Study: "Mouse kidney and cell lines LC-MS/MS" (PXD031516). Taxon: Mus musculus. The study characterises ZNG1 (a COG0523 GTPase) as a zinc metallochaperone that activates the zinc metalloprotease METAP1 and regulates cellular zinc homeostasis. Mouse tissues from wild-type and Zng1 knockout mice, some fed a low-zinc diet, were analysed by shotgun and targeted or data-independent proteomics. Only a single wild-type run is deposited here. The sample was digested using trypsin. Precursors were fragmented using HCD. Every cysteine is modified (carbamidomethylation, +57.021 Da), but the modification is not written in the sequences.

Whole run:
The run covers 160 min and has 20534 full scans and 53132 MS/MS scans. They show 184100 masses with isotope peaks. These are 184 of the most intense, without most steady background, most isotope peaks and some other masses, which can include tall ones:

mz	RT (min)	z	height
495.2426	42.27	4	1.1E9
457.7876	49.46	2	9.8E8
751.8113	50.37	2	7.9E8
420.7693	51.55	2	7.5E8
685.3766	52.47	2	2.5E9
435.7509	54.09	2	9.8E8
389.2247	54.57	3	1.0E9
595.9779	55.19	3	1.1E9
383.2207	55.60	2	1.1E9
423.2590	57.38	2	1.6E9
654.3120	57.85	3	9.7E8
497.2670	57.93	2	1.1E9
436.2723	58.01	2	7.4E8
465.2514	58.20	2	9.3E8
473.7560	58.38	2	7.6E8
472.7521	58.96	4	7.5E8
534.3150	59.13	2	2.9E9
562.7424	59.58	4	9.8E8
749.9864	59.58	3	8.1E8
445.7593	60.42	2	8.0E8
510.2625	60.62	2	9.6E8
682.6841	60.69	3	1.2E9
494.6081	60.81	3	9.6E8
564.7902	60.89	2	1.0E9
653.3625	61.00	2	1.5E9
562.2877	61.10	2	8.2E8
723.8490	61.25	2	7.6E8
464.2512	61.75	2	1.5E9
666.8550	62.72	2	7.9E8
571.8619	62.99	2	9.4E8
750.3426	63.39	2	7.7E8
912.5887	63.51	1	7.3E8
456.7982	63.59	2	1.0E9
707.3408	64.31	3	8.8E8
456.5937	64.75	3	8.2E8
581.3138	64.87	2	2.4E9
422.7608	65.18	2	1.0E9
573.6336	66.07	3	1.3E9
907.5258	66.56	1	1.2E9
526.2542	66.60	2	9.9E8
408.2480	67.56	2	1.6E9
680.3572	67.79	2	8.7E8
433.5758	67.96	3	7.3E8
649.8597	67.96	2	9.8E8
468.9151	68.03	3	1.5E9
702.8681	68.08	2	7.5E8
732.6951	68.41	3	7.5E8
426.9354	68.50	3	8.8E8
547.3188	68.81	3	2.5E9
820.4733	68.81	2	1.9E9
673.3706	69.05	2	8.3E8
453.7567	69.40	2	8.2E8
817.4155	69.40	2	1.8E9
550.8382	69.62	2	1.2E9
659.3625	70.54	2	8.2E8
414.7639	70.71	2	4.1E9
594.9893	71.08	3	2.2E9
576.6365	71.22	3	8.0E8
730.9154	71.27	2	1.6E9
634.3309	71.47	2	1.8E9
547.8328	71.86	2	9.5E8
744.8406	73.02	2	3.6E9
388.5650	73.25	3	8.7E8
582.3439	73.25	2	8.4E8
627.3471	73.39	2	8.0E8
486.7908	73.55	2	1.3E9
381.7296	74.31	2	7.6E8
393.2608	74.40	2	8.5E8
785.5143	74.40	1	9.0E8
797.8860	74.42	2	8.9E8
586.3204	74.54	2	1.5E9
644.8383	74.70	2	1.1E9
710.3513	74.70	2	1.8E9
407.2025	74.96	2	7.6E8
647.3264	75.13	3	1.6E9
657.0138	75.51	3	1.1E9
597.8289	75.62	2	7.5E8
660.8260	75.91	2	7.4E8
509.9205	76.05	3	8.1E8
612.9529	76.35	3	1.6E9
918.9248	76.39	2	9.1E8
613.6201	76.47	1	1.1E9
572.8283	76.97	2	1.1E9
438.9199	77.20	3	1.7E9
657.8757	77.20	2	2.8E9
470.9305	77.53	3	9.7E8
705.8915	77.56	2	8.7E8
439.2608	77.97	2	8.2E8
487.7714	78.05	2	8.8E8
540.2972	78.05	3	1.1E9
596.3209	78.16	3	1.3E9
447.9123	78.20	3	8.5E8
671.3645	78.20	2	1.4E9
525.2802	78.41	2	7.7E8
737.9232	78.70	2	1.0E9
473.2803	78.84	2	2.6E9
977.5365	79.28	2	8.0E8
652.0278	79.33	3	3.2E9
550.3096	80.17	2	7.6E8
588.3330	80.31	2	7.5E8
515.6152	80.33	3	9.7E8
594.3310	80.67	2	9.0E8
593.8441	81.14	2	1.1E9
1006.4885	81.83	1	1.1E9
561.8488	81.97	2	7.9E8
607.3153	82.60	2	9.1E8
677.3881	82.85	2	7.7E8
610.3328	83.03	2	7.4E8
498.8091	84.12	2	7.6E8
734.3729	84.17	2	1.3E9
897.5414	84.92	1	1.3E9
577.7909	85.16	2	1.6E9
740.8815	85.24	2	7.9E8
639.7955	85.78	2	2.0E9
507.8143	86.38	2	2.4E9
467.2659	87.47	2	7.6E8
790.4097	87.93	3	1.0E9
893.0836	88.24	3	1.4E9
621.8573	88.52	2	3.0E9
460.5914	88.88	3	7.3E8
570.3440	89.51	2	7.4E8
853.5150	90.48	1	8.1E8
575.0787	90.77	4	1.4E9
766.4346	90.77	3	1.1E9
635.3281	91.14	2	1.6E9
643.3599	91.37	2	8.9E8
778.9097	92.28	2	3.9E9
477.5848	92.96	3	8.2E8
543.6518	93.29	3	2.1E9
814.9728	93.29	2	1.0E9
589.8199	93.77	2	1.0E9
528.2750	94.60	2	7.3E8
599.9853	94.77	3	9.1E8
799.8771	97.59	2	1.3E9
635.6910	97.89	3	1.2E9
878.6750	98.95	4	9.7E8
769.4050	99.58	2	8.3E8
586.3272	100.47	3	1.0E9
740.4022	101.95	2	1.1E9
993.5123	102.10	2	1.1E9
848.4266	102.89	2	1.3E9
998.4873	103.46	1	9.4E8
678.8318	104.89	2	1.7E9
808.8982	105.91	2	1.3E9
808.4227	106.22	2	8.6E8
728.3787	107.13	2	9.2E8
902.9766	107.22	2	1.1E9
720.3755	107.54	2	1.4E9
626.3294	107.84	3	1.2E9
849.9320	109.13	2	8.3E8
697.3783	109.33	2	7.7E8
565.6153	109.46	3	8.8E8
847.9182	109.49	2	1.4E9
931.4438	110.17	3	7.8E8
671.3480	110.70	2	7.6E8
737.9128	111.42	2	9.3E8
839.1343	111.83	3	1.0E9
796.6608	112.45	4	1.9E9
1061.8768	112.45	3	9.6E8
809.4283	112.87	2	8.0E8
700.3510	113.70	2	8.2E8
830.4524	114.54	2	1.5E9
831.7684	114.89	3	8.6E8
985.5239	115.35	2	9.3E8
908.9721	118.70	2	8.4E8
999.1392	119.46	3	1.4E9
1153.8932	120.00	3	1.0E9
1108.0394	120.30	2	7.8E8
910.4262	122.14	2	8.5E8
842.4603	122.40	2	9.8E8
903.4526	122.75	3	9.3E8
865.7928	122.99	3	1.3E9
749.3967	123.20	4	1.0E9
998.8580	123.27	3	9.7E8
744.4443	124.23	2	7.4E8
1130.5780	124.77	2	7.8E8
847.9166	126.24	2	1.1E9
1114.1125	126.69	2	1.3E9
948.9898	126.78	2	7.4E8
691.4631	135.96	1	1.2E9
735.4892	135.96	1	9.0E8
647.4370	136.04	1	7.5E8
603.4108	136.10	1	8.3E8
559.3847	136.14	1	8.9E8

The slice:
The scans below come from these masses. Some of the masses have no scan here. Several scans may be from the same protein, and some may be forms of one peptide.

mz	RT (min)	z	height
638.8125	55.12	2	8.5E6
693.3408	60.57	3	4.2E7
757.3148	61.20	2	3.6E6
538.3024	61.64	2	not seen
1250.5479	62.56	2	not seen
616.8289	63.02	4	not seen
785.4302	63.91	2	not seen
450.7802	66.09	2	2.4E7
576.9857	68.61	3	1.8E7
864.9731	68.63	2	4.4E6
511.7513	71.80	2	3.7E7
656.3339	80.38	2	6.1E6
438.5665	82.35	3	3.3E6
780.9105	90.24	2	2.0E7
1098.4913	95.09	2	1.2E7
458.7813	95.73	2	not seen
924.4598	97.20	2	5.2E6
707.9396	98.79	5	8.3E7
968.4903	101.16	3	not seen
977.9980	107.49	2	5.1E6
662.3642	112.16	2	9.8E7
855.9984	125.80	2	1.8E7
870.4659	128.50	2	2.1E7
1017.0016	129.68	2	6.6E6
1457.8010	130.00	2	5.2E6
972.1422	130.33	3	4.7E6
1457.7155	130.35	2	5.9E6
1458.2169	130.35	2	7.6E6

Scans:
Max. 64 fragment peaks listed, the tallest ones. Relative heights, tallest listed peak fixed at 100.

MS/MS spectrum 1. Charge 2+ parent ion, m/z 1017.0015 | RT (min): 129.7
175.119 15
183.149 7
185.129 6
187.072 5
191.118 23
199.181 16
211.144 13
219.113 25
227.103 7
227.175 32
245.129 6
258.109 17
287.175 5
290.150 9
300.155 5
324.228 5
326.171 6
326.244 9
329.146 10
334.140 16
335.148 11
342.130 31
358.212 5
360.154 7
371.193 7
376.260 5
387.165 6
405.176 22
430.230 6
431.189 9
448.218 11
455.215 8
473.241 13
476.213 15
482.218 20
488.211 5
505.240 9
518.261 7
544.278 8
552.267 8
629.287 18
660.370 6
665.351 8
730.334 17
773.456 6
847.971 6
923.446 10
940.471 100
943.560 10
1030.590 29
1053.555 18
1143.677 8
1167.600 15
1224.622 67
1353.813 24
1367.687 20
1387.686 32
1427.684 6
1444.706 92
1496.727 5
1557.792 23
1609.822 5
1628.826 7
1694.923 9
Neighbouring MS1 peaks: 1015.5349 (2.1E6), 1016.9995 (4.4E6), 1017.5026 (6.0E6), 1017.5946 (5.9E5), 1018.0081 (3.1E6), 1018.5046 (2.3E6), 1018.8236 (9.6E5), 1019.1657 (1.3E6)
Ions assigned: 175.119: y1 +R, 335.148: y2 +C, 482.218: y3 +F, 629.287: y4 +F, 730.334: y5 +T, 940.471: y7 +PL, 1053.555: y8 +L, 1167.600: y9 +N, 1224.622: y10 +G, 1387.686: y11 +Y, 1444.706: y12 +G, 1557.792: y13 +L, 1628.826: y14 +A, 219.113: b2 +AF, 290.150: b3 +A, 405.176: b4 +D, 476.213: b5 +A, 923.446: y7-17, 1427.684: y12-17, 387.165: b4-18, 191.118: a2, 448.218: a5, 183.149: int LP-28, 185.129: int AL, 187.072: int AD, 211.144: int LP, 258.109: int ADA, 300.155: int DAL, 324.228: int LPL, 334.140: int FAD, 371.193: int ADAL
Proposed peptide: AFADALGYGNLPLTFFCR [confident, 99%]
Source protein: SH3 domain-binding protein 4 (Sh3bp4, Q921I6)

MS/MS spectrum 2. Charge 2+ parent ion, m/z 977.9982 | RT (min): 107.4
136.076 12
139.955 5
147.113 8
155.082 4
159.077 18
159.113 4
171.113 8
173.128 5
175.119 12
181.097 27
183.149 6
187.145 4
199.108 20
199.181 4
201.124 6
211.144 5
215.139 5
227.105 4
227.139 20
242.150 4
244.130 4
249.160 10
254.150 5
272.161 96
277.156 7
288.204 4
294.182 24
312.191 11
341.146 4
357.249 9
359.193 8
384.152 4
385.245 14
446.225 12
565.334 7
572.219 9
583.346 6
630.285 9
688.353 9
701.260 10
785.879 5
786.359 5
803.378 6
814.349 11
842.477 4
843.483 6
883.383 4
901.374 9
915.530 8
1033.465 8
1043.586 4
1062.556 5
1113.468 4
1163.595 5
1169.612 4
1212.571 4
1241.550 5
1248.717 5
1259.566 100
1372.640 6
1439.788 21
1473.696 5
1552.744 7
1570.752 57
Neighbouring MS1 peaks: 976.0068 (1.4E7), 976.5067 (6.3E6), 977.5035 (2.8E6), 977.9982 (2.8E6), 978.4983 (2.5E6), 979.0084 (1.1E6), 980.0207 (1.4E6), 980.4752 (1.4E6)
Ions assigned: 147.113: y1 +K, 359.193: y3 +PD, 446.225: y4 +S, 688.353: y6 +EI, 803.378: y7 +D, 1033.465: y9 +TE, 1259.566: y11 +PE, 630.285: y11(2+), 1372.640: y12 +I, 1473.696: y13 +T, 1570.752: y14 +P, 785.879: y14(2+), 159.077: b2 +SA, 272.161: b3 +L, 385.245: b4 +L, 583.346: b6 +PT, 244.130: y2-18, 786.359: y7-17, 1241.550: y11-18, 1552.744: y14-18, 254.150: b3-18, 565.334: b6-18, 357.249: a4, 171.113: int PT-28, 173.128: int IS-28, 181.097: int PT-18, 183.149: int LP-28, 187.145: int TI-28, 199.108: int PT, 201.124: int IS, 211.144: int LP, 215.139: int TI, 227.105: int PE, 294.182: int LPT-18, 312.191: int LPT, 572.219: int PETED, 701.260: int PETEDE
Proposed peptide: SALLPTIPETEDEISPDK [confident, 99%]
Source protein: Protein cereblon (Crbn, Q8C7D2)

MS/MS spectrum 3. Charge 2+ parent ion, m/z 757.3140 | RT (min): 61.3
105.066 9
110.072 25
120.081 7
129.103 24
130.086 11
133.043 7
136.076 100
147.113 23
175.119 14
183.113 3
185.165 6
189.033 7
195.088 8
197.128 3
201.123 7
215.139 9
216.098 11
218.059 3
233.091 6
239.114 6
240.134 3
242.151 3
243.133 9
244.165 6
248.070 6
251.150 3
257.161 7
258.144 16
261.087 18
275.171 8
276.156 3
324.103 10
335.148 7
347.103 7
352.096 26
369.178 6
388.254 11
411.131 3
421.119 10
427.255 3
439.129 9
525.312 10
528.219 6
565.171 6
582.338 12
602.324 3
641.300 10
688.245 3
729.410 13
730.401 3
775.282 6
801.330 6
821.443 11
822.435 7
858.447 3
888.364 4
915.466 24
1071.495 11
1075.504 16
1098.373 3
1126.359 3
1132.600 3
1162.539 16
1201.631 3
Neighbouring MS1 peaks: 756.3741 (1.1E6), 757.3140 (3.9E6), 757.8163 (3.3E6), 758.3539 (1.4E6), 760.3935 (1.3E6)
Ions assigned: 147.113: y1 +K, 275.171: y2 +Q, 388.254: y3 +I, 525.312: y4 +H, 582.338: y5 +G, 729.410: y6 +F, 858.447: y7 +E, 915.466: y8 +G, 1075.504: y9 +C, 1162.539: y10 +S, 189.033: b1 +(fo)-C, 352.096: b2 +Y, 439.129: b3 +S, 1126.359: b9, 129.103: y1-18, 130.086: y1-17, 257.161: y2-18, 258.144: y2-17, 421.119: b3-18, 324.103: a2, 411.131: a3, 1098.373: a9, 195.088: int GH, 218.059: int CG, 242.151: int IQ, 248.070: int SC, 251.150: int HI, 347.103: int CGE, 110.072: Imm-H, 120.081: Imm-F, 133.043: Imm-C(cam), 136.076: Imm-Y
Proposed peptide: (fo)-CYSCGEFGHIQK [probable, 90%]
Source protein: CCHC-type zinc finger nucleic acid binding protein (Cnbp, P53996)

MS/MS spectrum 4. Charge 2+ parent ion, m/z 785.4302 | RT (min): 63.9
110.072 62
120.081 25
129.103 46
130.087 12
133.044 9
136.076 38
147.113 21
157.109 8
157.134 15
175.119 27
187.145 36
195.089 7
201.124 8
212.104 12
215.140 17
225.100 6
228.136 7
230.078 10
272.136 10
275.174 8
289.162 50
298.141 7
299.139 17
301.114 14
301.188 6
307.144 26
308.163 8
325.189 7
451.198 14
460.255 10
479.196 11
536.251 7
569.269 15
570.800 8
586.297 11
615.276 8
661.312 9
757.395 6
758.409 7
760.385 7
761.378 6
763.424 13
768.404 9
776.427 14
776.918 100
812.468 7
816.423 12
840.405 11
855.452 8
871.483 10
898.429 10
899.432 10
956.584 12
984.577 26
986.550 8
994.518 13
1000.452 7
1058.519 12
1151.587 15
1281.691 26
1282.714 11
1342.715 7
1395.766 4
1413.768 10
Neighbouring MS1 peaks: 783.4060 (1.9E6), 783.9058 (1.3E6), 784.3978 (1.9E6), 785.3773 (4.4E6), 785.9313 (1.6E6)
Ions assigned: 175.119: y1 +R, 289.162: y2 +N, 586.297: y5 +PAE, 812.468: y7 +IL, 1342.715: y12, 1413.768: y13 +A, 758.409: b7, 871.483: b8 +I, 984.577: b9 +L, 1281.691: b12 +PAE, 1395.766: b13 +N, 157.109: y1-18, 272.136: y2-17, 569.269: y5-17, 776.427: parent-18(2+), 776.918: parent-17(2+), 228.136: int AGV, 298.141: int PAE, 133.044: Imm-C(cam)
Proposed peptide: RAGVTCIILPAENR [confident, 99%]
Source protein: Lon protease homolog, mitochondrial (Lonp1, Q8CGK3)

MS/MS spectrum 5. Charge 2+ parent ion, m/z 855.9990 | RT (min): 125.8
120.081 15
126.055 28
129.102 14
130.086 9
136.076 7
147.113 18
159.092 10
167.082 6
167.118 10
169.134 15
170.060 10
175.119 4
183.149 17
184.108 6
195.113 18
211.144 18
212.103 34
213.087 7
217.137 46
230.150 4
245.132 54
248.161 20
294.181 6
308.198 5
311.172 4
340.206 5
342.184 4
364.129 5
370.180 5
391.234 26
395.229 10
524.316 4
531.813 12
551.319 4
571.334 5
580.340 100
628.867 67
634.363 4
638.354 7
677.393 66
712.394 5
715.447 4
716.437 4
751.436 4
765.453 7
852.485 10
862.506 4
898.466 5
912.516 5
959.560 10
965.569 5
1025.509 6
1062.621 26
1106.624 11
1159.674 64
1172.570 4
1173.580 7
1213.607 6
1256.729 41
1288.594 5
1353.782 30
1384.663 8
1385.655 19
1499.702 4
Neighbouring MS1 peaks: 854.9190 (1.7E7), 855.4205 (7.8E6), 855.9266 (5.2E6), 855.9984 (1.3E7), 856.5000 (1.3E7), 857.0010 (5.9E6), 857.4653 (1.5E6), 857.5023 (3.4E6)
Ions assigned: 147.113: y1 +K, 248.161: y2 +T, 395.229: y3 +F, 551.319: y5 +GV, 638.354: y6 +S, 751.436: y7 +I, 852.485: y8 +T, 965.569: y9 +L, 1062.621: y10 +P, 531.813: y10(2+), 1159.674: y11 +P, 580.340: y11(2+), 1256.729: y12 +P, 628.867: y12(2+), 1353.782: y13 +P, 677.393: y13(2+), 245.132: b2 +LM, 129.102: y1-18, 130.086: y1-17, 230.150: y2-18, 571.334: y11-18(2+), 340.206: b3-18, 217.137: a2, 167.118: int PP-28, 183.149: int LP-28, 195.113: int PP, 211.144: int LP, 308.198: int LPP, 342.184: int MLP, 120.081: Imm-F
Proposed peptide: LMLPPPPLTISGVFTK [confident, 99%]
Source protein: DNA ligase 1 (Lig1, P37913)

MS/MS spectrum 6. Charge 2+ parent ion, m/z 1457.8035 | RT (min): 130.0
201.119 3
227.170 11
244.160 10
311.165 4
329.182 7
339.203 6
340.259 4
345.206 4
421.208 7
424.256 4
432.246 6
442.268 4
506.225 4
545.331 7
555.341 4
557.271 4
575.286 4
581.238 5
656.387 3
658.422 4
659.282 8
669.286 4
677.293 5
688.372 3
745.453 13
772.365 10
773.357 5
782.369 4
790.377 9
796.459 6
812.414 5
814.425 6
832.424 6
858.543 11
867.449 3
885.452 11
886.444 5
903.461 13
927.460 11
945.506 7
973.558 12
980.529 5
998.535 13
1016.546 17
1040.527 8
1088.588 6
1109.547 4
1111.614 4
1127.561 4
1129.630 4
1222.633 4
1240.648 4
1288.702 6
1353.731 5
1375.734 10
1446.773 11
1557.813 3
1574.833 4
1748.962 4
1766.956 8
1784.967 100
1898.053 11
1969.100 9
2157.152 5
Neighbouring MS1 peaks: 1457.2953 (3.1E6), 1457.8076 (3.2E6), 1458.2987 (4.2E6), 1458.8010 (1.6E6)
Ions assigned: 432.246: y4, 545.331: y5 +L, 658.422: y6 +L, 745.453: y7 +S, 973.558: y9 +DI, 1088.588: y10 +D, 1288.702: y12 +SL, 1375.734: y13 +S, 1446.773: y14 +A, 1574.833: y15 +Q, 1784.967: y17 +PL, 1898.053: y18 +I, 1969.100: y19 +A, 2157.152: y21 +GM, 340.259: b3 +ILL, 945.506: b9, 1016.546: b10 +A, 1129.630: b11 +I, 1557.813: y15-17, 1766.956: y17-18, 796.459: b8-18, 998.535: b10-18, 1111.614: b11-18, 329.182: int LSQ, 339.203: int PLQ, 442.268: int LLSQ
Proposed peptide: ILLSQTTGMAIPLQASSLDDISLLSTPK selected as M+1 [confident, 99%]
Source protein: Nucleoprotein TPR (Tpr, F6ZDS4)

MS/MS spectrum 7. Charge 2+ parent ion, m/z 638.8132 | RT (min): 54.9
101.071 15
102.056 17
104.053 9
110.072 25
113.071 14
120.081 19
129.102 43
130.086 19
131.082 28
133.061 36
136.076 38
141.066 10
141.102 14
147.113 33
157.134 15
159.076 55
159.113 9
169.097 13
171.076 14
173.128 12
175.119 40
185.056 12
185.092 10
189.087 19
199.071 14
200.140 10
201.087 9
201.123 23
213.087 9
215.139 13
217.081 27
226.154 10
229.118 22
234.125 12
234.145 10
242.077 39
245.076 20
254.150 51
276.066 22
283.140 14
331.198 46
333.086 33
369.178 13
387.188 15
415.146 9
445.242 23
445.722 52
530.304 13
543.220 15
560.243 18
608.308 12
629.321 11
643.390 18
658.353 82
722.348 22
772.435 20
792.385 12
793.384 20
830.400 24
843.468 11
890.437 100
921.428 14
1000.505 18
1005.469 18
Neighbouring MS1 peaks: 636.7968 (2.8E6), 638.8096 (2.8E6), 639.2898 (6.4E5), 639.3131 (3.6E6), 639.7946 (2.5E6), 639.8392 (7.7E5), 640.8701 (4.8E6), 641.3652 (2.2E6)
Ions assigned: 147.113: y1 +K, 234.145: y2 +S, 331.198: y3 +P, 445.242: y4 +N, 608.308: y5 +Y, 722.348: y6 +N, 793.384: y7 +A, 890.437: y8 +P, 445.722: y8(2+), 1005.469: y9 +D, 159.076: b2 +GT, 387.188: b4 +LD, 129.102: y1-18, 130.086: y1-17, 141.066: b2-18, 254.150: b3-18, 369.178: b4-18, 131.082: a2, 283.140: int PAN, 560.243: int PANYN, 136.076: Imm-Y
Proposed peptide: GTLDPANYNPSK [confident, 99%]
Source protein: DNA ligase 1 (Lig1, P37913)

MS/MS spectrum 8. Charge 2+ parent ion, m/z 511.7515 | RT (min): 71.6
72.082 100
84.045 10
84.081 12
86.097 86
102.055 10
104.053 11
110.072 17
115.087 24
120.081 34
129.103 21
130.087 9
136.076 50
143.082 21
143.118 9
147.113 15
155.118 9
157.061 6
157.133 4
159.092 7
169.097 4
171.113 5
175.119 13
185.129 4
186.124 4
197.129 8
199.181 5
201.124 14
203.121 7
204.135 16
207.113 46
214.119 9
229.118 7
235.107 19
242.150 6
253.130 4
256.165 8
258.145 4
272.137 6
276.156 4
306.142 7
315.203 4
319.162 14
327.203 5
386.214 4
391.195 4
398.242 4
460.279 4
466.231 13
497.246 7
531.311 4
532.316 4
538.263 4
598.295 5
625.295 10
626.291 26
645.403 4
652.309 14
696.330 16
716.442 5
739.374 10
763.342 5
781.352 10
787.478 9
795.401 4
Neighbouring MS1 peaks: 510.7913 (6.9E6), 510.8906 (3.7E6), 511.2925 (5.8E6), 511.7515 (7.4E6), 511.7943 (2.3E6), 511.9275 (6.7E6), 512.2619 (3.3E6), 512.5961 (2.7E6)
Ions assigned: 147.113: y1 +K, 204.135: y2 +G, 319.162: y3 +D, 466.231: y4 +F, 652.309: y5 +W, 781.352: y6 +E, 143.082: b2 +AA, 242.150: b3 +V, 129.103: y1-18, 130.087: y1-17, 186.124: y2-18, 763.342: y6-18, 115.087: a2, 72.082: Imm-V, 84.045: Imm-E-18, 84.081: Imm-K-17, 102.055: Imm-E, 120.081: Imm-F, 159.092: Imm-W
Proposed peptide: AAVEWFDGK [confident, 99%]
Source protein: RNA-binding protein EWS (Ewsr1, Q61545)

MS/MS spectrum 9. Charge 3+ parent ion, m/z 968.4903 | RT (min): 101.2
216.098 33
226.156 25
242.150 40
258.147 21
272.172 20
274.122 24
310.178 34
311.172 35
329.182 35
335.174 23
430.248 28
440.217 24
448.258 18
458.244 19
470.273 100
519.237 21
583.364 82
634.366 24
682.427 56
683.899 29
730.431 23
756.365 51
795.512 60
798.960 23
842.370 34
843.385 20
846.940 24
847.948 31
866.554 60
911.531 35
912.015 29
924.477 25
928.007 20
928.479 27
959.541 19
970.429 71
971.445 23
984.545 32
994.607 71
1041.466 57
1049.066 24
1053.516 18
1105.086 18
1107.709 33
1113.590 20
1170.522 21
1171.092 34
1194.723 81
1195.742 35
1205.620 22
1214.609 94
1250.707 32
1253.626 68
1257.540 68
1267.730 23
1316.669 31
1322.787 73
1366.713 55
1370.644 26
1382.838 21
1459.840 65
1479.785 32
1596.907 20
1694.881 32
Ions assigned: 272.172: y2 +PR, 470.273: y4 +PT, 583.364: y5 +L, 682.427: y6 +V, 795.512: y7 +L, 866.554: y8 +A, 994.607: y9 +Q, 1107.709: y10 +L, 1194.723: y11 +S, 1322.787: y12 +Q, 1459.840: y13 +H, 730.431: y13(2+), 1596.907: y14 +H, 798.960: y14(2+), 928.007: y16(2+) +EE, 984.545: y17(2+) +L, 1049.066: y18(2+) +E, 1113.590: y19(2+) +E, 1171.092: y20(2+) +D, 1214.609: y21(2+) +S, 329.182: b4, 1316.669: b24(2+), 1105.086: y19-17(2+), 1205.620: y21-18(2+), 311.172: b4-18, 458.244: b5-18, 216.098: int QS, 242.150: int LQ
Proposed peptide: LGTGFSDEELEEHHQSLQALVLPTPR [confident, 99%]
Source protein: DNA ligase 1 (Lig1, P37913)

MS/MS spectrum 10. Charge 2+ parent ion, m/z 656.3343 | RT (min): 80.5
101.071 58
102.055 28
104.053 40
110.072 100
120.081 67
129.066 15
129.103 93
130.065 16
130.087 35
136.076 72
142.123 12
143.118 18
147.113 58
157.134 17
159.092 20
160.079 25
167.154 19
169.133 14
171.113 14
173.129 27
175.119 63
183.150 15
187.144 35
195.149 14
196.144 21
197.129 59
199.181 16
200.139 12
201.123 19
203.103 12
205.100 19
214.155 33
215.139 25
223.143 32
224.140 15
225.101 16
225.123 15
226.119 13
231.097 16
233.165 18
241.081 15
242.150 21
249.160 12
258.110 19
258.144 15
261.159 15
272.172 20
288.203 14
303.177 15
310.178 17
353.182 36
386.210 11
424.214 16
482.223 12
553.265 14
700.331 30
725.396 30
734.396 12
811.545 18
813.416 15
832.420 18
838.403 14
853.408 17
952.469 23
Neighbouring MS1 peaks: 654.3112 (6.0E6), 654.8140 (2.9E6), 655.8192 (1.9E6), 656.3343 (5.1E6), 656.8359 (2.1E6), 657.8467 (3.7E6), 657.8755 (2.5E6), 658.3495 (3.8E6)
Ions assigned: 147.113: y1 +K, 310.178: y2 +Y, 424.214: y3 +N, 553.265: y4 +E, 700.331: y5 +F, 813.416: y6 +I, 242.150: b2 +QL, 129.103: y1-18, 130.087: y1-17, 224.140: b2-18, 225.123: b2-17, 353.182: b3-17, 482.223: b4-17, 101.071: a1, 214.155: a2, 102.055: Imm-E, 120.081: Imm-F, 136.076: Imm-Y
Proposed peptide: QLQEIFENYK [confident, 99%]
Source protein: Nucleoprotein TPR (Tpr, F6ZDS4)

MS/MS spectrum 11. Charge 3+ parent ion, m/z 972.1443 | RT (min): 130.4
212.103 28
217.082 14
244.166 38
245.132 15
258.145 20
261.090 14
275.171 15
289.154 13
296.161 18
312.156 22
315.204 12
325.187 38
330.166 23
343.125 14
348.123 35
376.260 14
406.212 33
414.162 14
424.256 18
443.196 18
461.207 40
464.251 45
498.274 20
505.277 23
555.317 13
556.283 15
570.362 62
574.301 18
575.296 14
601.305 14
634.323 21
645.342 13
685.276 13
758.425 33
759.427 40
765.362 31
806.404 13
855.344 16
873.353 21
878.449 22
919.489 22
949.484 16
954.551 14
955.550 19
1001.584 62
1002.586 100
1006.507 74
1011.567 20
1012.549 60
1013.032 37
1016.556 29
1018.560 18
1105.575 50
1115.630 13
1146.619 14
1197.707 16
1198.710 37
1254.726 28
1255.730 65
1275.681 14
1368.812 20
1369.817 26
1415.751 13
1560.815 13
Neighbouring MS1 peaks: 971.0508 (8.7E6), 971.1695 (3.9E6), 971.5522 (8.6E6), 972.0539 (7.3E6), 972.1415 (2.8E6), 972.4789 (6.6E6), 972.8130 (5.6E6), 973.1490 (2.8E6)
Ions assigned: 275.171: y2 +QK, 406.212: y3 +M, 505.277: y4 +V, 634.323: y5 +E, 765.362: y6 +M, 878.449: y7 +L, 949.484: y8 +A, 1006.507: y9 +G, 1105.575: y10 +V, 1275.681: y12 +GI, 1560.815: y15 +PTS, 258.145: y2-17, 685.276: b7-18, 873.353: b9-18, 296.161: int TPP, 464.251: int PPTPA, 555.317: int PTSGIV
Proposed peptide: SVSDGQESTPPTPAPTSGIVGALMEVMQK [probable, 90%]
Source protein: Actin nucleation-promoting factor WASL (Wasl, Q91YD9)

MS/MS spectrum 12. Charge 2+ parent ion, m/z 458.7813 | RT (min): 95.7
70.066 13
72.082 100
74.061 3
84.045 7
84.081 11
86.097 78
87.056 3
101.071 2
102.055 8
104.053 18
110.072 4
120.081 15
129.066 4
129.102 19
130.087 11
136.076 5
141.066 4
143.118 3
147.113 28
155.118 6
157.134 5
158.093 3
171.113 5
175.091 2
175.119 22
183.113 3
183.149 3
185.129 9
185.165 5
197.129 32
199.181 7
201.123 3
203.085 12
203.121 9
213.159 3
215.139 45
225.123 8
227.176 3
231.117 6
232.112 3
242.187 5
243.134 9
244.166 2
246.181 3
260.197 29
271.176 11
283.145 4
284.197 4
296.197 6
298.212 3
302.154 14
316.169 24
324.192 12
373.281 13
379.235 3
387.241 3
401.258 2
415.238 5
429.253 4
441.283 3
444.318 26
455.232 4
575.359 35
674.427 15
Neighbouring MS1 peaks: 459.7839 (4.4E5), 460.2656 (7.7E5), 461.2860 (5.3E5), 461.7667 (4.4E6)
Ions assigned: 147.113: y1 +K, 260.197: y2 +L, 373.281: y3 +L, 444.318: y4 +A, 575.359: y5 +M, 674.427: y6 +V, 243.134: b2 +EL, 129.102: y1-18, 130.087: y1-17, 242.187: y2-18, 225.123: b2-18, 324.192: b3-18, 455.232: b4-18, 102.055: a1, 215.139: a2, 157.134: int AL-28, 175.091: int MA-28, 185.129: int AL, 185.165: int LV-28, 199.181: int LL-28, 203.085: int MA, 203.121: int VM-28, 213.159: int LV, 227.176: int LL, 231.117: int VM, 298.212: int ALL, 302.154: int VMA, 316.169: int MAL, 415.238: int LVMA, 429.253: int MALL, 72.082: Imm-V, 84.045: Imm-E-18, 84.081: Imm-K-17, 86.097: Imm-L/I, 104.053: Imm-M
Proposed peptide: ELVMALLK [confident, 99%]
Source protein: SH3 domain-binding protein 4 (Sh3bp4, Q921I6)

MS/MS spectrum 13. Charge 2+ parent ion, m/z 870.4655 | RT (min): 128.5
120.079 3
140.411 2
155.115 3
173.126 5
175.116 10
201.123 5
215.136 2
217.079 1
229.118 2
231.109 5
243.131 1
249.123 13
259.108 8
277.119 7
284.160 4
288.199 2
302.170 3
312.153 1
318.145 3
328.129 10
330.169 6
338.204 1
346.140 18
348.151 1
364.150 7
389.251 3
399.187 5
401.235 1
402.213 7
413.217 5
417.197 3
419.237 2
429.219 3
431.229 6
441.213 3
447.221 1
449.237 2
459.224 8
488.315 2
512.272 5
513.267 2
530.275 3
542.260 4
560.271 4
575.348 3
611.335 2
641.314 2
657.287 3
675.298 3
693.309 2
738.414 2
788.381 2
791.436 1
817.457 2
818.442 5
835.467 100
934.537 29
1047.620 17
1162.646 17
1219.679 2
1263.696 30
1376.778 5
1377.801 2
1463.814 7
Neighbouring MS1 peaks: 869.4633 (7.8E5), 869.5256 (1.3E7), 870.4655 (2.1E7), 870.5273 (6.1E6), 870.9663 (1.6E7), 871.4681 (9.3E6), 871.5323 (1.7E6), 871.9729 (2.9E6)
Ions assigned: 175.116: y1 +R, 389.251: y3 +TL, 488.315: y4 +V, 575.348: y5 +S, 738.414: y6 +Y, 835.467: y7 +P, 934.537: y8 +V, 1047.620: y9 +L, 1162.646: y10 +D, 1263.696: y11 +T, 1376.778: y12 +I, 1463.814: y13 +S, 277.119: b2 +EF, 364.150: b3 +S, 693.309: b6 +ITD, 817.457: y7-18, 818.442: y7-17, 259.108: b2-18, 346.140: b3-18, 459.224: b4-18, 560.271: b5-18, 675.298: b6-18, 788.381: b7-18, 249.123: a2, 201.123: int SI, 229.118: int DL, 284.160: int SIT-18, 302.170: int SIT, 312.153: int ITD-18, 330.169: int ITD, 417.197: int SITD, 447.221: int VPYS, 449.237: int FSIT, 120.079: Imm-F
Proposed peptide: EFSITDLVPYSVTLR [confident, 99%]
Source protein: Heat shock 70 kDa protein 4L (Hspa4l, P48722)

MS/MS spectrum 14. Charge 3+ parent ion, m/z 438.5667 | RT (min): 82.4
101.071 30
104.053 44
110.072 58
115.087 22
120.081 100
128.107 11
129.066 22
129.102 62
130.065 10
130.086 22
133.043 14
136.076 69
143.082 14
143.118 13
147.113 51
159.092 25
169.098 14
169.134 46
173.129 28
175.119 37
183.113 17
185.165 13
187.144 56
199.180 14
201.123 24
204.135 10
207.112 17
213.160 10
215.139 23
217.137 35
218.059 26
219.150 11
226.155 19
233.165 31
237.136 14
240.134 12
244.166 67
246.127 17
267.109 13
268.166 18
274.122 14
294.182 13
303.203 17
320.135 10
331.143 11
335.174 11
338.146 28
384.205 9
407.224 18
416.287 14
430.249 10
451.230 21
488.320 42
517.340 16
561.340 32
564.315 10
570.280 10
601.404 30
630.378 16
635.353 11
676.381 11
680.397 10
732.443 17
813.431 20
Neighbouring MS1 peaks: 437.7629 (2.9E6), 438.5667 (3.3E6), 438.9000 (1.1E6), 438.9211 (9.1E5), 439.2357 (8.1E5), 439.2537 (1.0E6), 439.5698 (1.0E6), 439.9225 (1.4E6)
Ions assigned: 147.113: y1 +K, 244.166: y2 +P, 430.249: y3 +W, 676.381: y5 +VF, 813.431: y6 +H, 407.224: y6(2+), 129.066: b2 +AG, 129.102: y1-18, 130.086: y1-17, 226.155: y2-18, 207.112: y3-17(2+), 101.071: a2, 331.143: int GCL, 384.205: int HVF, 570.280: int HVFW, 110.072: Imm-H, 120.081: Imm-F, 133.043: Imm-C(cam), 159.092: Imm-W
Proposed peptide: AGCLVHVFWPK [confident, 99%]
Source protein: Mitofusin-1 (Mfn1, Q811U4)
Likely interfering peptide: AAMLSLLR [z=2] - 143.082: b2, 175.119: y1, 274.122: b3, 488.320: y4, 601.404: y5, 732.443: y6

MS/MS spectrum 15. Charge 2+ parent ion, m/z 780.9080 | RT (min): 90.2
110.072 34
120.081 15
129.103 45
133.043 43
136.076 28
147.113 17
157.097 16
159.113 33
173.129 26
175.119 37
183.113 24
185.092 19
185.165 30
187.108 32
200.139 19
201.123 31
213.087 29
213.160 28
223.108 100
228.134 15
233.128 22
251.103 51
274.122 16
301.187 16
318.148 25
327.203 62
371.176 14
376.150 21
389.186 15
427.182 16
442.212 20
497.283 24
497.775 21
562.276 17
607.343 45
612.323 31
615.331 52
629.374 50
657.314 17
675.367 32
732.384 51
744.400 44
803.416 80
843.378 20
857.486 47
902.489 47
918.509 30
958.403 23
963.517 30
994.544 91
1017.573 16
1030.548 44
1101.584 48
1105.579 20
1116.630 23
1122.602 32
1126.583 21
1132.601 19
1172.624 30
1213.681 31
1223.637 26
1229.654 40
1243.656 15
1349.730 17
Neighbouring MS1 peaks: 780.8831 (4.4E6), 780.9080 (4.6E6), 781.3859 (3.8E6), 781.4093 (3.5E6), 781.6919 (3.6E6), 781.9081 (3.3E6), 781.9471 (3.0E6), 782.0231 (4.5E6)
Ions assigned: 175.119: y1 +R, 562.276: y4 +NCL, 675.367: y5 +L, 732.384: y6 +G, 803.416: y7 +A, 902.489: y8 +V, 1030.548: y9 +Q, 1101.584: y10 +A, 1172.624: y11 +A, 1243.656: y12 +A, 187.108: b2 +SV, 318.148: b3 +M, 389.186: b4 +A, 371.176: b4-18, 442.212: b5-18, 159.113: a2, 228.134: int VAG, 274.122: int MAA, 133.043: Imm-C(cam)
Proposed peptide: SVMAAAQVAGLNCLR [confident, 99%]
Source protein: Heat shock 70 kDa protein 4L (Hspa4l, P48722)
Likely interfering peptide: LVNLQHLDLLNNR [z=2] - 213.160: b2, 327.203: b3, 629.374: y5, 744.400: y6, 857.486: y7, 994.544: y8, 1122.602: y9, 1349.730: y11

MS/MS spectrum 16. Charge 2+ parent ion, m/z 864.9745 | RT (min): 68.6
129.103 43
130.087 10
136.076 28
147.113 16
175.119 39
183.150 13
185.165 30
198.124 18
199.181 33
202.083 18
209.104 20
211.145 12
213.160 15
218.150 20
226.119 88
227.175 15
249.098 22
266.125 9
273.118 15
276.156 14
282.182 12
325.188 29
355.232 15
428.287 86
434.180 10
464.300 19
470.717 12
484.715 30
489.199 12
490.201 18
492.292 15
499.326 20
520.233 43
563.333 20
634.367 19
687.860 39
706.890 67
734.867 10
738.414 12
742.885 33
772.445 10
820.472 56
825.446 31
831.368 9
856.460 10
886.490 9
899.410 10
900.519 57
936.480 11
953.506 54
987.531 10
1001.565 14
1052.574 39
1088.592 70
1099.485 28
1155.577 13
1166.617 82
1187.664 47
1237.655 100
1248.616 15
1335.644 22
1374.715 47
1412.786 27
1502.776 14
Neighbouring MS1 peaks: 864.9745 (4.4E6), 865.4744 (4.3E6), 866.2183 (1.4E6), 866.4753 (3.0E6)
Ions assigned: 175.119: y1 +R, 738.414: y6, 825.446: y7 +S, 953.506: y8 +Q, 1052.574: y9 +V, 1166.617: y10 +N, 1237.655: y11 +A, 1374.715: y12 +H, 687.860: y12(2+), 1502.776: y13 +Q, 227.175: b2 +LI, 355.232: b3 +Q, 492.292: b4 +H, 563.333: b5 +A, 936.480: y8-17, 742.885: y13-18(2+), 886.490: b8-18, 199.181: a2, 464.300: a4, 856.460: parent-17(2+), 136.076: Imm-Y
Proposed peptide: LIQHANVQSYSSLIR [confident, 99%]
Source protein: Syntaxin-binding protein 2 (Stxbp2, Q64324)

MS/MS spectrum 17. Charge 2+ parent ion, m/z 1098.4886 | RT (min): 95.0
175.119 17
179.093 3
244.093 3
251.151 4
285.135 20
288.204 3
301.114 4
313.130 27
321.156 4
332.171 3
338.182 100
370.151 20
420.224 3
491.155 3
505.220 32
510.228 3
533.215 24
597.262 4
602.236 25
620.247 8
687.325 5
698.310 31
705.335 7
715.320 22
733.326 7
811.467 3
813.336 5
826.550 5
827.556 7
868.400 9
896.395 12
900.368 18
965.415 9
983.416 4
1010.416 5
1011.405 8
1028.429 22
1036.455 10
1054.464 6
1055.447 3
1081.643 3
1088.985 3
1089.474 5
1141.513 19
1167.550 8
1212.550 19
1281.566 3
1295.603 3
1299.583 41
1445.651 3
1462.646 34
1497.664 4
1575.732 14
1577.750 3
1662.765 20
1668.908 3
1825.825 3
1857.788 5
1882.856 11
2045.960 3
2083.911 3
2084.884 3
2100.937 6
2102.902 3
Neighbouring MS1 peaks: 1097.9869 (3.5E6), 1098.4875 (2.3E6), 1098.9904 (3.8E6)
Ions assigned: 175.119: y1 +R, 338.182: y2 +Y, 510.228: y4 +GD, 597.262: y5 +S, 698.310: y6 +T, 813.336: y7 +D, 1497.664: b13, 1857.788: b17, 321.156: y2-17, 1088.985: parent-18(2+), 1089.474: parent-17(2+)
Proposed peptide: M(ox)YGKSLYHDITGDTSGDYR selected as M+1 [likely, 80%]
Source protein: Annexin A11 (Anxa11, P97384), if the peptide is right

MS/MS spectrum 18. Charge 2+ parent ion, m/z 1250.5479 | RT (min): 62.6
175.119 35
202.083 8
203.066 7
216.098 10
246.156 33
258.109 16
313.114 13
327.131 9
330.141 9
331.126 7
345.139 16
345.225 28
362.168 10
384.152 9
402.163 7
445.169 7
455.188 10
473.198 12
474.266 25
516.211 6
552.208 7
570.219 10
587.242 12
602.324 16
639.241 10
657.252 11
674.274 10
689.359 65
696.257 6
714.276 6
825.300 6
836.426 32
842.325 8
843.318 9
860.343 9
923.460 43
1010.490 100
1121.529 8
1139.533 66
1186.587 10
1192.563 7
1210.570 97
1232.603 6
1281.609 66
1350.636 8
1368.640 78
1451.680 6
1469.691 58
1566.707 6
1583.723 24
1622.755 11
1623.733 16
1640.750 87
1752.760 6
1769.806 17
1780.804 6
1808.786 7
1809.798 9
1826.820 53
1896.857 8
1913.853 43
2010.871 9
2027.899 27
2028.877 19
Ions assigned: 175.119: y1 +R, 246.156: y2 +A, 345.225: y3 +V, 474.266: y4 +E, 602.324: y5 +Q, 689.359: y6 +S, 836.426: y7 +F, 923.460: y8 +S, 1010.490: y9 +S, 1139.533: y10 +E, 1210.570: y11 +A, 1281.609: y12 +A, 1368.640: y13 +S, 1469.691: y14 +T, 1583.723: y15 +N, 1640.750: y16 +G, 1769.806: y17 +E, 1826.820: y18 +G, 1913.853: y19 +S, 2027.899: y20 +N, 258.109: b3 +AAD, 345.139: b4 +S, 473.198: b5 +Q, 587.242: b6 +N, 674.274: b7 +S, 860.343: b9 +GE, 1121.529: y10-18, 1192.563: y11-18, 1350.636: y13-18, 1451.680: y14-18, 1566.707: y15-17, 1622.755: y16-18, 1623.733: y16-17, 1752.760: y17-17, 1809.798: y18-17, 2010.871: y20-17, 327.131: b4-18, 455.188: b5-18, 570.219: b6-17, 657.252: b7-17, 714.276: b8-17, 842.325: b9-18, 843.318: b9-17, 202.083: int NS, 203.066: int DS, 216.098: int SQ, 313.114: int DSQ-18, 330.141: int SQN, 331.126: int DSQ, 402.163: int ADSQ, 445.169: int DSQN
Proposed peptide: AADSQNSGEGNTSAAESSFSQEVAR [confident, 99%]
Source protein: Nucleoprotein TPR (Tpr, F6ZDS4)

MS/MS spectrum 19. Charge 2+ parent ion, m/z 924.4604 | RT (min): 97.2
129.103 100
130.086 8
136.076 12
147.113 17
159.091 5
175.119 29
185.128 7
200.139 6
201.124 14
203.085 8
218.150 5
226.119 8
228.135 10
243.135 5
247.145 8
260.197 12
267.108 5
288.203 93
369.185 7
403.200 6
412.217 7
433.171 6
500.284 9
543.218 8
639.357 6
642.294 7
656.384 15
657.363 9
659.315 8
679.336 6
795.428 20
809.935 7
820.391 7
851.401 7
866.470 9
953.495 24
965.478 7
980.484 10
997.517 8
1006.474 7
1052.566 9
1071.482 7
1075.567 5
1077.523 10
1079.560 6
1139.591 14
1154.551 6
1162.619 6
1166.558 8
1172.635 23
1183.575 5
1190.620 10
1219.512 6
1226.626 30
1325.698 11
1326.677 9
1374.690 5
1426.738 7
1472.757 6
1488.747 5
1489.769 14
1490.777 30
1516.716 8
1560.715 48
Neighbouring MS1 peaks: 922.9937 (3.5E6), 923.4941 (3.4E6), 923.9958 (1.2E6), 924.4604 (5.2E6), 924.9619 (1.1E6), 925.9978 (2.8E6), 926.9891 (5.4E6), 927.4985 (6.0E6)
Ions assigned: 175.119: y1 +R, 288.203: y2 +L, 500.284: y4 +PD, 656.384: y5 +R, 1183.575: y9, 203.085: b2 +AM, 403.200: b4 +LS, 1560.715: b13, 639.357: y5-17, 980.484: y8-17, 1166.558: y9-17, 369.185: int DRP, 136.076: Imm-Y, 159.091: Imm-W
Proposed peptide: AMLSYVWPEDRPDLR [confident, 99%]
Source protein: Iron-sulfur clusters transporter ABCB7, mitochondrial (Abcb7, Q61102)

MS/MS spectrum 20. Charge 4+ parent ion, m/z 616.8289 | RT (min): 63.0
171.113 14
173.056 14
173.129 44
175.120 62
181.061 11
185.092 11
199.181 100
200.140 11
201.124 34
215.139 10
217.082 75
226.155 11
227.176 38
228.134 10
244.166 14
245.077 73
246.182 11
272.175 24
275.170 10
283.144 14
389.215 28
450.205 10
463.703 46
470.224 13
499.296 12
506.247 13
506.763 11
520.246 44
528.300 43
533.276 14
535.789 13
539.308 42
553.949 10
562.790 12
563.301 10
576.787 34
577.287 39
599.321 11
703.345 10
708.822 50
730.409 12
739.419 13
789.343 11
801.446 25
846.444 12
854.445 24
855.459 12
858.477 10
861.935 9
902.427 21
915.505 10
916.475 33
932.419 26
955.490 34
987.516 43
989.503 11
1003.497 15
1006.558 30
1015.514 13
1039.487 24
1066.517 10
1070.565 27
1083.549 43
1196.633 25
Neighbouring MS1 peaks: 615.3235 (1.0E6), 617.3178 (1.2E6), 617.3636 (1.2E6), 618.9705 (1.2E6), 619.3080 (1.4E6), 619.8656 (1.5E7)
Ions assigned: 275.170: y2 +QK, 730.409: y6, 858.477: y7 +Q, 915.505: y8 +G, 801.446: y14(2+), 916.475: y16(2+) +ET, 217.082: b2 +DT, 1015.514: y18-17(2+)
Proposed peptide: DTLSQSETKTKSLEGQVENLQK selected as M+1 [possible, 50%]
Source protein: Nucleoprotein TPR (Tpr, F6ZDS4), if the peptide is right

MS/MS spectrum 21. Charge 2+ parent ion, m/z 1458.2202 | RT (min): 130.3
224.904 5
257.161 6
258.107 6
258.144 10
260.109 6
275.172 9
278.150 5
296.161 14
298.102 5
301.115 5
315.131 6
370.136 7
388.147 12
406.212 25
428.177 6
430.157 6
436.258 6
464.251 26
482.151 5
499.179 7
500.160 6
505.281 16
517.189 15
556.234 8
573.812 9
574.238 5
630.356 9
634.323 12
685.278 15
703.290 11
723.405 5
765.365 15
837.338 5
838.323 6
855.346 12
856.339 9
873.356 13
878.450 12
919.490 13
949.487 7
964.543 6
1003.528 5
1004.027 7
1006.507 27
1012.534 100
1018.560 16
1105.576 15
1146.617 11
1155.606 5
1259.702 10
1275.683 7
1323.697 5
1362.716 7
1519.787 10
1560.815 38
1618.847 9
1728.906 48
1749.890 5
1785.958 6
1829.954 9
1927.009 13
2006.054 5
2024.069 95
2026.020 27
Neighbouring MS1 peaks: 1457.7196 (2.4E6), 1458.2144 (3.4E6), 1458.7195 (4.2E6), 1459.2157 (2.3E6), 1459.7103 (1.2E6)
Ions assigned: 275.172: y2 +QK, 406.212: y3 +M, 505.281: y4 +V, 634.323: y5 +E, 765.365: y6 +M, 878.450: y7 +L, 949.487: y8 +A, 1006.507: y9 +G, 1105.576: y10 +V, 1275.683: y12 +GI, 1362.716: y13 +S, 1560.815: y15 +PT, 1728.906: y17 +PA, 1829.954: y18 +T, 1927.009: y19 +P, 2024.069: y20 +P, 1012.534: y20(2+), 703.290: b7, 257.161: y2-18, 258.144: y2-17, 2006.054: y20-18, 1003.528: y20-18(2+), 1004.027: y20-17(2+), 428.177: b5-18, 556.234: b6-18, 685.278: b7-18, 873.356: b9-18, 258.107: int QE, 260.109: int MQ, 278.150: int TPP-18, 296.161: int TPP, 301.115: int DGQ, 315.131: int GQE, 388.147: int SDGQ, 430.157: int DGQE, 464.251: int PPTPA
Proposed peptide: SVSDGQESTPPTPAPTSGIVGALMEVMQK selected as M+1 [confident, 99%]
Source protein: Actin nucleation-promoting factor WASL (Wasl, Q91YD9)

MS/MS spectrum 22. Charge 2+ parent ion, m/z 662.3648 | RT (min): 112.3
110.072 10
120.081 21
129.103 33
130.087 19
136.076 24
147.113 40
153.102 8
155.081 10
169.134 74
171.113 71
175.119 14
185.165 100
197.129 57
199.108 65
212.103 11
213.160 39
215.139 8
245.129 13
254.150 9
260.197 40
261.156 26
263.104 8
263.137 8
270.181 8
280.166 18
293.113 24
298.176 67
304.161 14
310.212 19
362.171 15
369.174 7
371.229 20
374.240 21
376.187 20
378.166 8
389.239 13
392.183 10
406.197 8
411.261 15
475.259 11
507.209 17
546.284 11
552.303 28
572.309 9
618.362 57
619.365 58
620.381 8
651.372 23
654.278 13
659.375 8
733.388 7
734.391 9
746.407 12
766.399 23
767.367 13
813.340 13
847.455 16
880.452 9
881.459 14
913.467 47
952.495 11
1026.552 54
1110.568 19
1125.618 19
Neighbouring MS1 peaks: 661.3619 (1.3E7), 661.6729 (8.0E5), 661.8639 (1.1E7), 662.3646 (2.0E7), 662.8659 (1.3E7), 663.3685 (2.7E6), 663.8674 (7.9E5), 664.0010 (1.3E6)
Ions assigned: 147.113: y1 +K, 260.197: y2 +I, 389.239: y3 +E, 552.303: y4 +Y, 651.372: y5 +V, 766.399: y6 +D, 913.467: y7 +F, 1026.552: y8 +L, 1125.618: y9 +V, 199.108: b2 +TP, 298.176: b3 +V, 411.261: b4 +L, 129.103: y1-18, 130.087: y1-17, 371.229: y3-18, 280.166: b3-18, 171.113: a2, 270.181: a3, 169.134: int PV-28, 197.129: int PV, 263.104: int FD, 263.137: int VY, 293.113: int YE, 310.212: int PVL, 362.171: int FDV, 376.187: int LFD, 378.166: int DVY, 392.183: int VYE, 406.197: int YEI, 475.259: int VLFD, 507.209: int DVYE, 572.309: int PVLFD, 120.081: Imm-F, 136.076: Imm-Y
Proposed peptide: TPVLFDVYEIK [confident, 99%]
Source protein: Annexin A11 (Anxa11, P97384)
Likely interfering peptide: VLGTAFDPFLGGK [z=2] - 213.160: b2, 261.156: y3, 374.240: y4, 618.362: y6, 733.388: y7, 880.452: y8

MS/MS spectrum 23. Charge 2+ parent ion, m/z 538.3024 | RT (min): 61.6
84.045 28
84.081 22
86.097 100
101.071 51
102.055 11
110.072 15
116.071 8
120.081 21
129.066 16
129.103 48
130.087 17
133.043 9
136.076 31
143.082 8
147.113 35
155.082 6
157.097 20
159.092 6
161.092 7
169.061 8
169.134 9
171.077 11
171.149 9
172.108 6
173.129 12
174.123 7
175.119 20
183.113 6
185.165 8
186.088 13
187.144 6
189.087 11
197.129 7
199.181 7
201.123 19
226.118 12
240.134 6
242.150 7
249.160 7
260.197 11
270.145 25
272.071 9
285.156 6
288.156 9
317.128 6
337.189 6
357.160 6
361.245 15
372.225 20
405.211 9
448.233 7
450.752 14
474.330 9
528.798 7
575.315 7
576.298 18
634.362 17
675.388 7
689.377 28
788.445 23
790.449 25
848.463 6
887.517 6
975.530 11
Ions assigned: 175.119: y1 +R, 448.233: y3 +CL, 576.298: y4 +Q, 689.377: y5 +L, 788.445: y6 +V, 887.517: y7 +V, 189.087: b2 +ST, 288.156: b3 +V, 171.077: b2-18, 270.145: b3-18, 161.092: a2, 84.045: Imm-Q-17, 86.097: Imm-L/I, 101.071: Imm-Q, 133.043: Imm-C(cam)
Proposed peptide: STVVLQCLR [confident, 99%]
Source protein: SH3 domain-binding protein 4 (Sh3bp4, Q921I6)

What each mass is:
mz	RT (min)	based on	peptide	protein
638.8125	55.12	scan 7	GTLDPANYNPSK	Lig1
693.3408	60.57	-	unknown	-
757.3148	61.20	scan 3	(fo)-CYSCGEFGHIQK	Cnbp
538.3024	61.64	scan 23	STVVLQCLR	Sh3bp4
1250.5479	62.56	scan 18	AADSQNSGEGNTSAAESSFSQEVAR	Tpr
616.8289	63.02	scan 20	DTLSQSETKTKSLEGQVENLQK selected as M+1 (uncertain)	Tpr, if the peptide is right
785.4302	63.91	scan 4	RAGVTCIILPAENR	Lonp1
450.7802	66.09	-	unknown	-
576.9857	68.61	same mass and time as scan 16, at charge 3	LIQHANVQSYSSLIR	Stxbp2
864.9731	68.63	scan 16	LIQHANVQSYSSLIR	Stxbp2
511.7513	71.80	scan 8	AAVEWFDGK	Ewsr1
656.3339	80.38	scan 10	QLQEIFENYK	Tpr
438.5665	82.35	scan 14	AGCLVHVFWPK	Mfn1
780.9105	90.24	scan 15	SVMAAAQVAGLNCLR	Hspa4l
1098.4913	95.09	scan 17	M(ox)YGKSLYHDITGDTSGDYR selected as M+1 (uncertain)	Anxa11, if the peptide is right
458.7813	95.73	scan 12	ELVMALLK	Sh3bp4
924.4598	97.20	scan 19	AMLSYVWPEDRPDLR	Abcb7
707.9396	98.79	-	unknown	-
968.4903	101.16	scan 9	LGTGFSDEELEEHHQSLQALVLPTPR	Lig1
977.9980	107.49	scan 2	SALLPTIPETEDEISPDK	Crbn
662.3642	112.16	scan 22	TPVLFDVYEIK	Anxa11
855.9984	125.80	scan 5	LMLPPPPLTISGVFTK	Lig1
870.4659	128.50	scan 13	EFSITDLVPYSVTLR	Hspa4l
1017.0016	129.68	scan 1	AFADALGYGNLPLTFFCR	Sh3bp4
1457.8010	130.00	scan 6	ILLSQTTGMAIPLQASSLDDISLLSTPK selected as M+1	Tpr
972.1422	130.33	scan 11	SVSDGQESTPPTPAPTSGIVGALMEVMQK	Wasl
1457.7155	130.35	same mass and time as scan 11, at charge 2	SVSDGQESTPPTPAPTSGIVGALMEVMQK	Wasl
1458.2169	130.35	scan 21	SVSDGQESTPPTPAPTSGIVGALMEVMQK selected as M+1	Wasl

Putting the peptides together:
- Scans 1, 12 and 23: 3 peptides of SH3 domain-binding protein 4 (Sh3bp4, Q921I6). These scans cover residues 408-416, 770-787 and 822-829 of its 962 residues.
- Scans 5, 7 and 9: 3 peptides of DNA ligase 1 (Lig1, P37913). These scans cover residues 257-268, 390-405 and 794-819 of its 916 residues.
- Scans 6, 10 and 18: 3 peptides of Nucleoprotein TPR (Tpr, F6ZDS4). These scans cover residues 690-717, 748-757 and 2099-2123 of its 2431 residues. Scan 20 may belong here too.
- Scans 13 and 15: 2 peptides of Heat shock 70 kDa protein 4L (Hspa4l, P48722). These scans cover residues 155-169 and 391-405 of its 838 residues.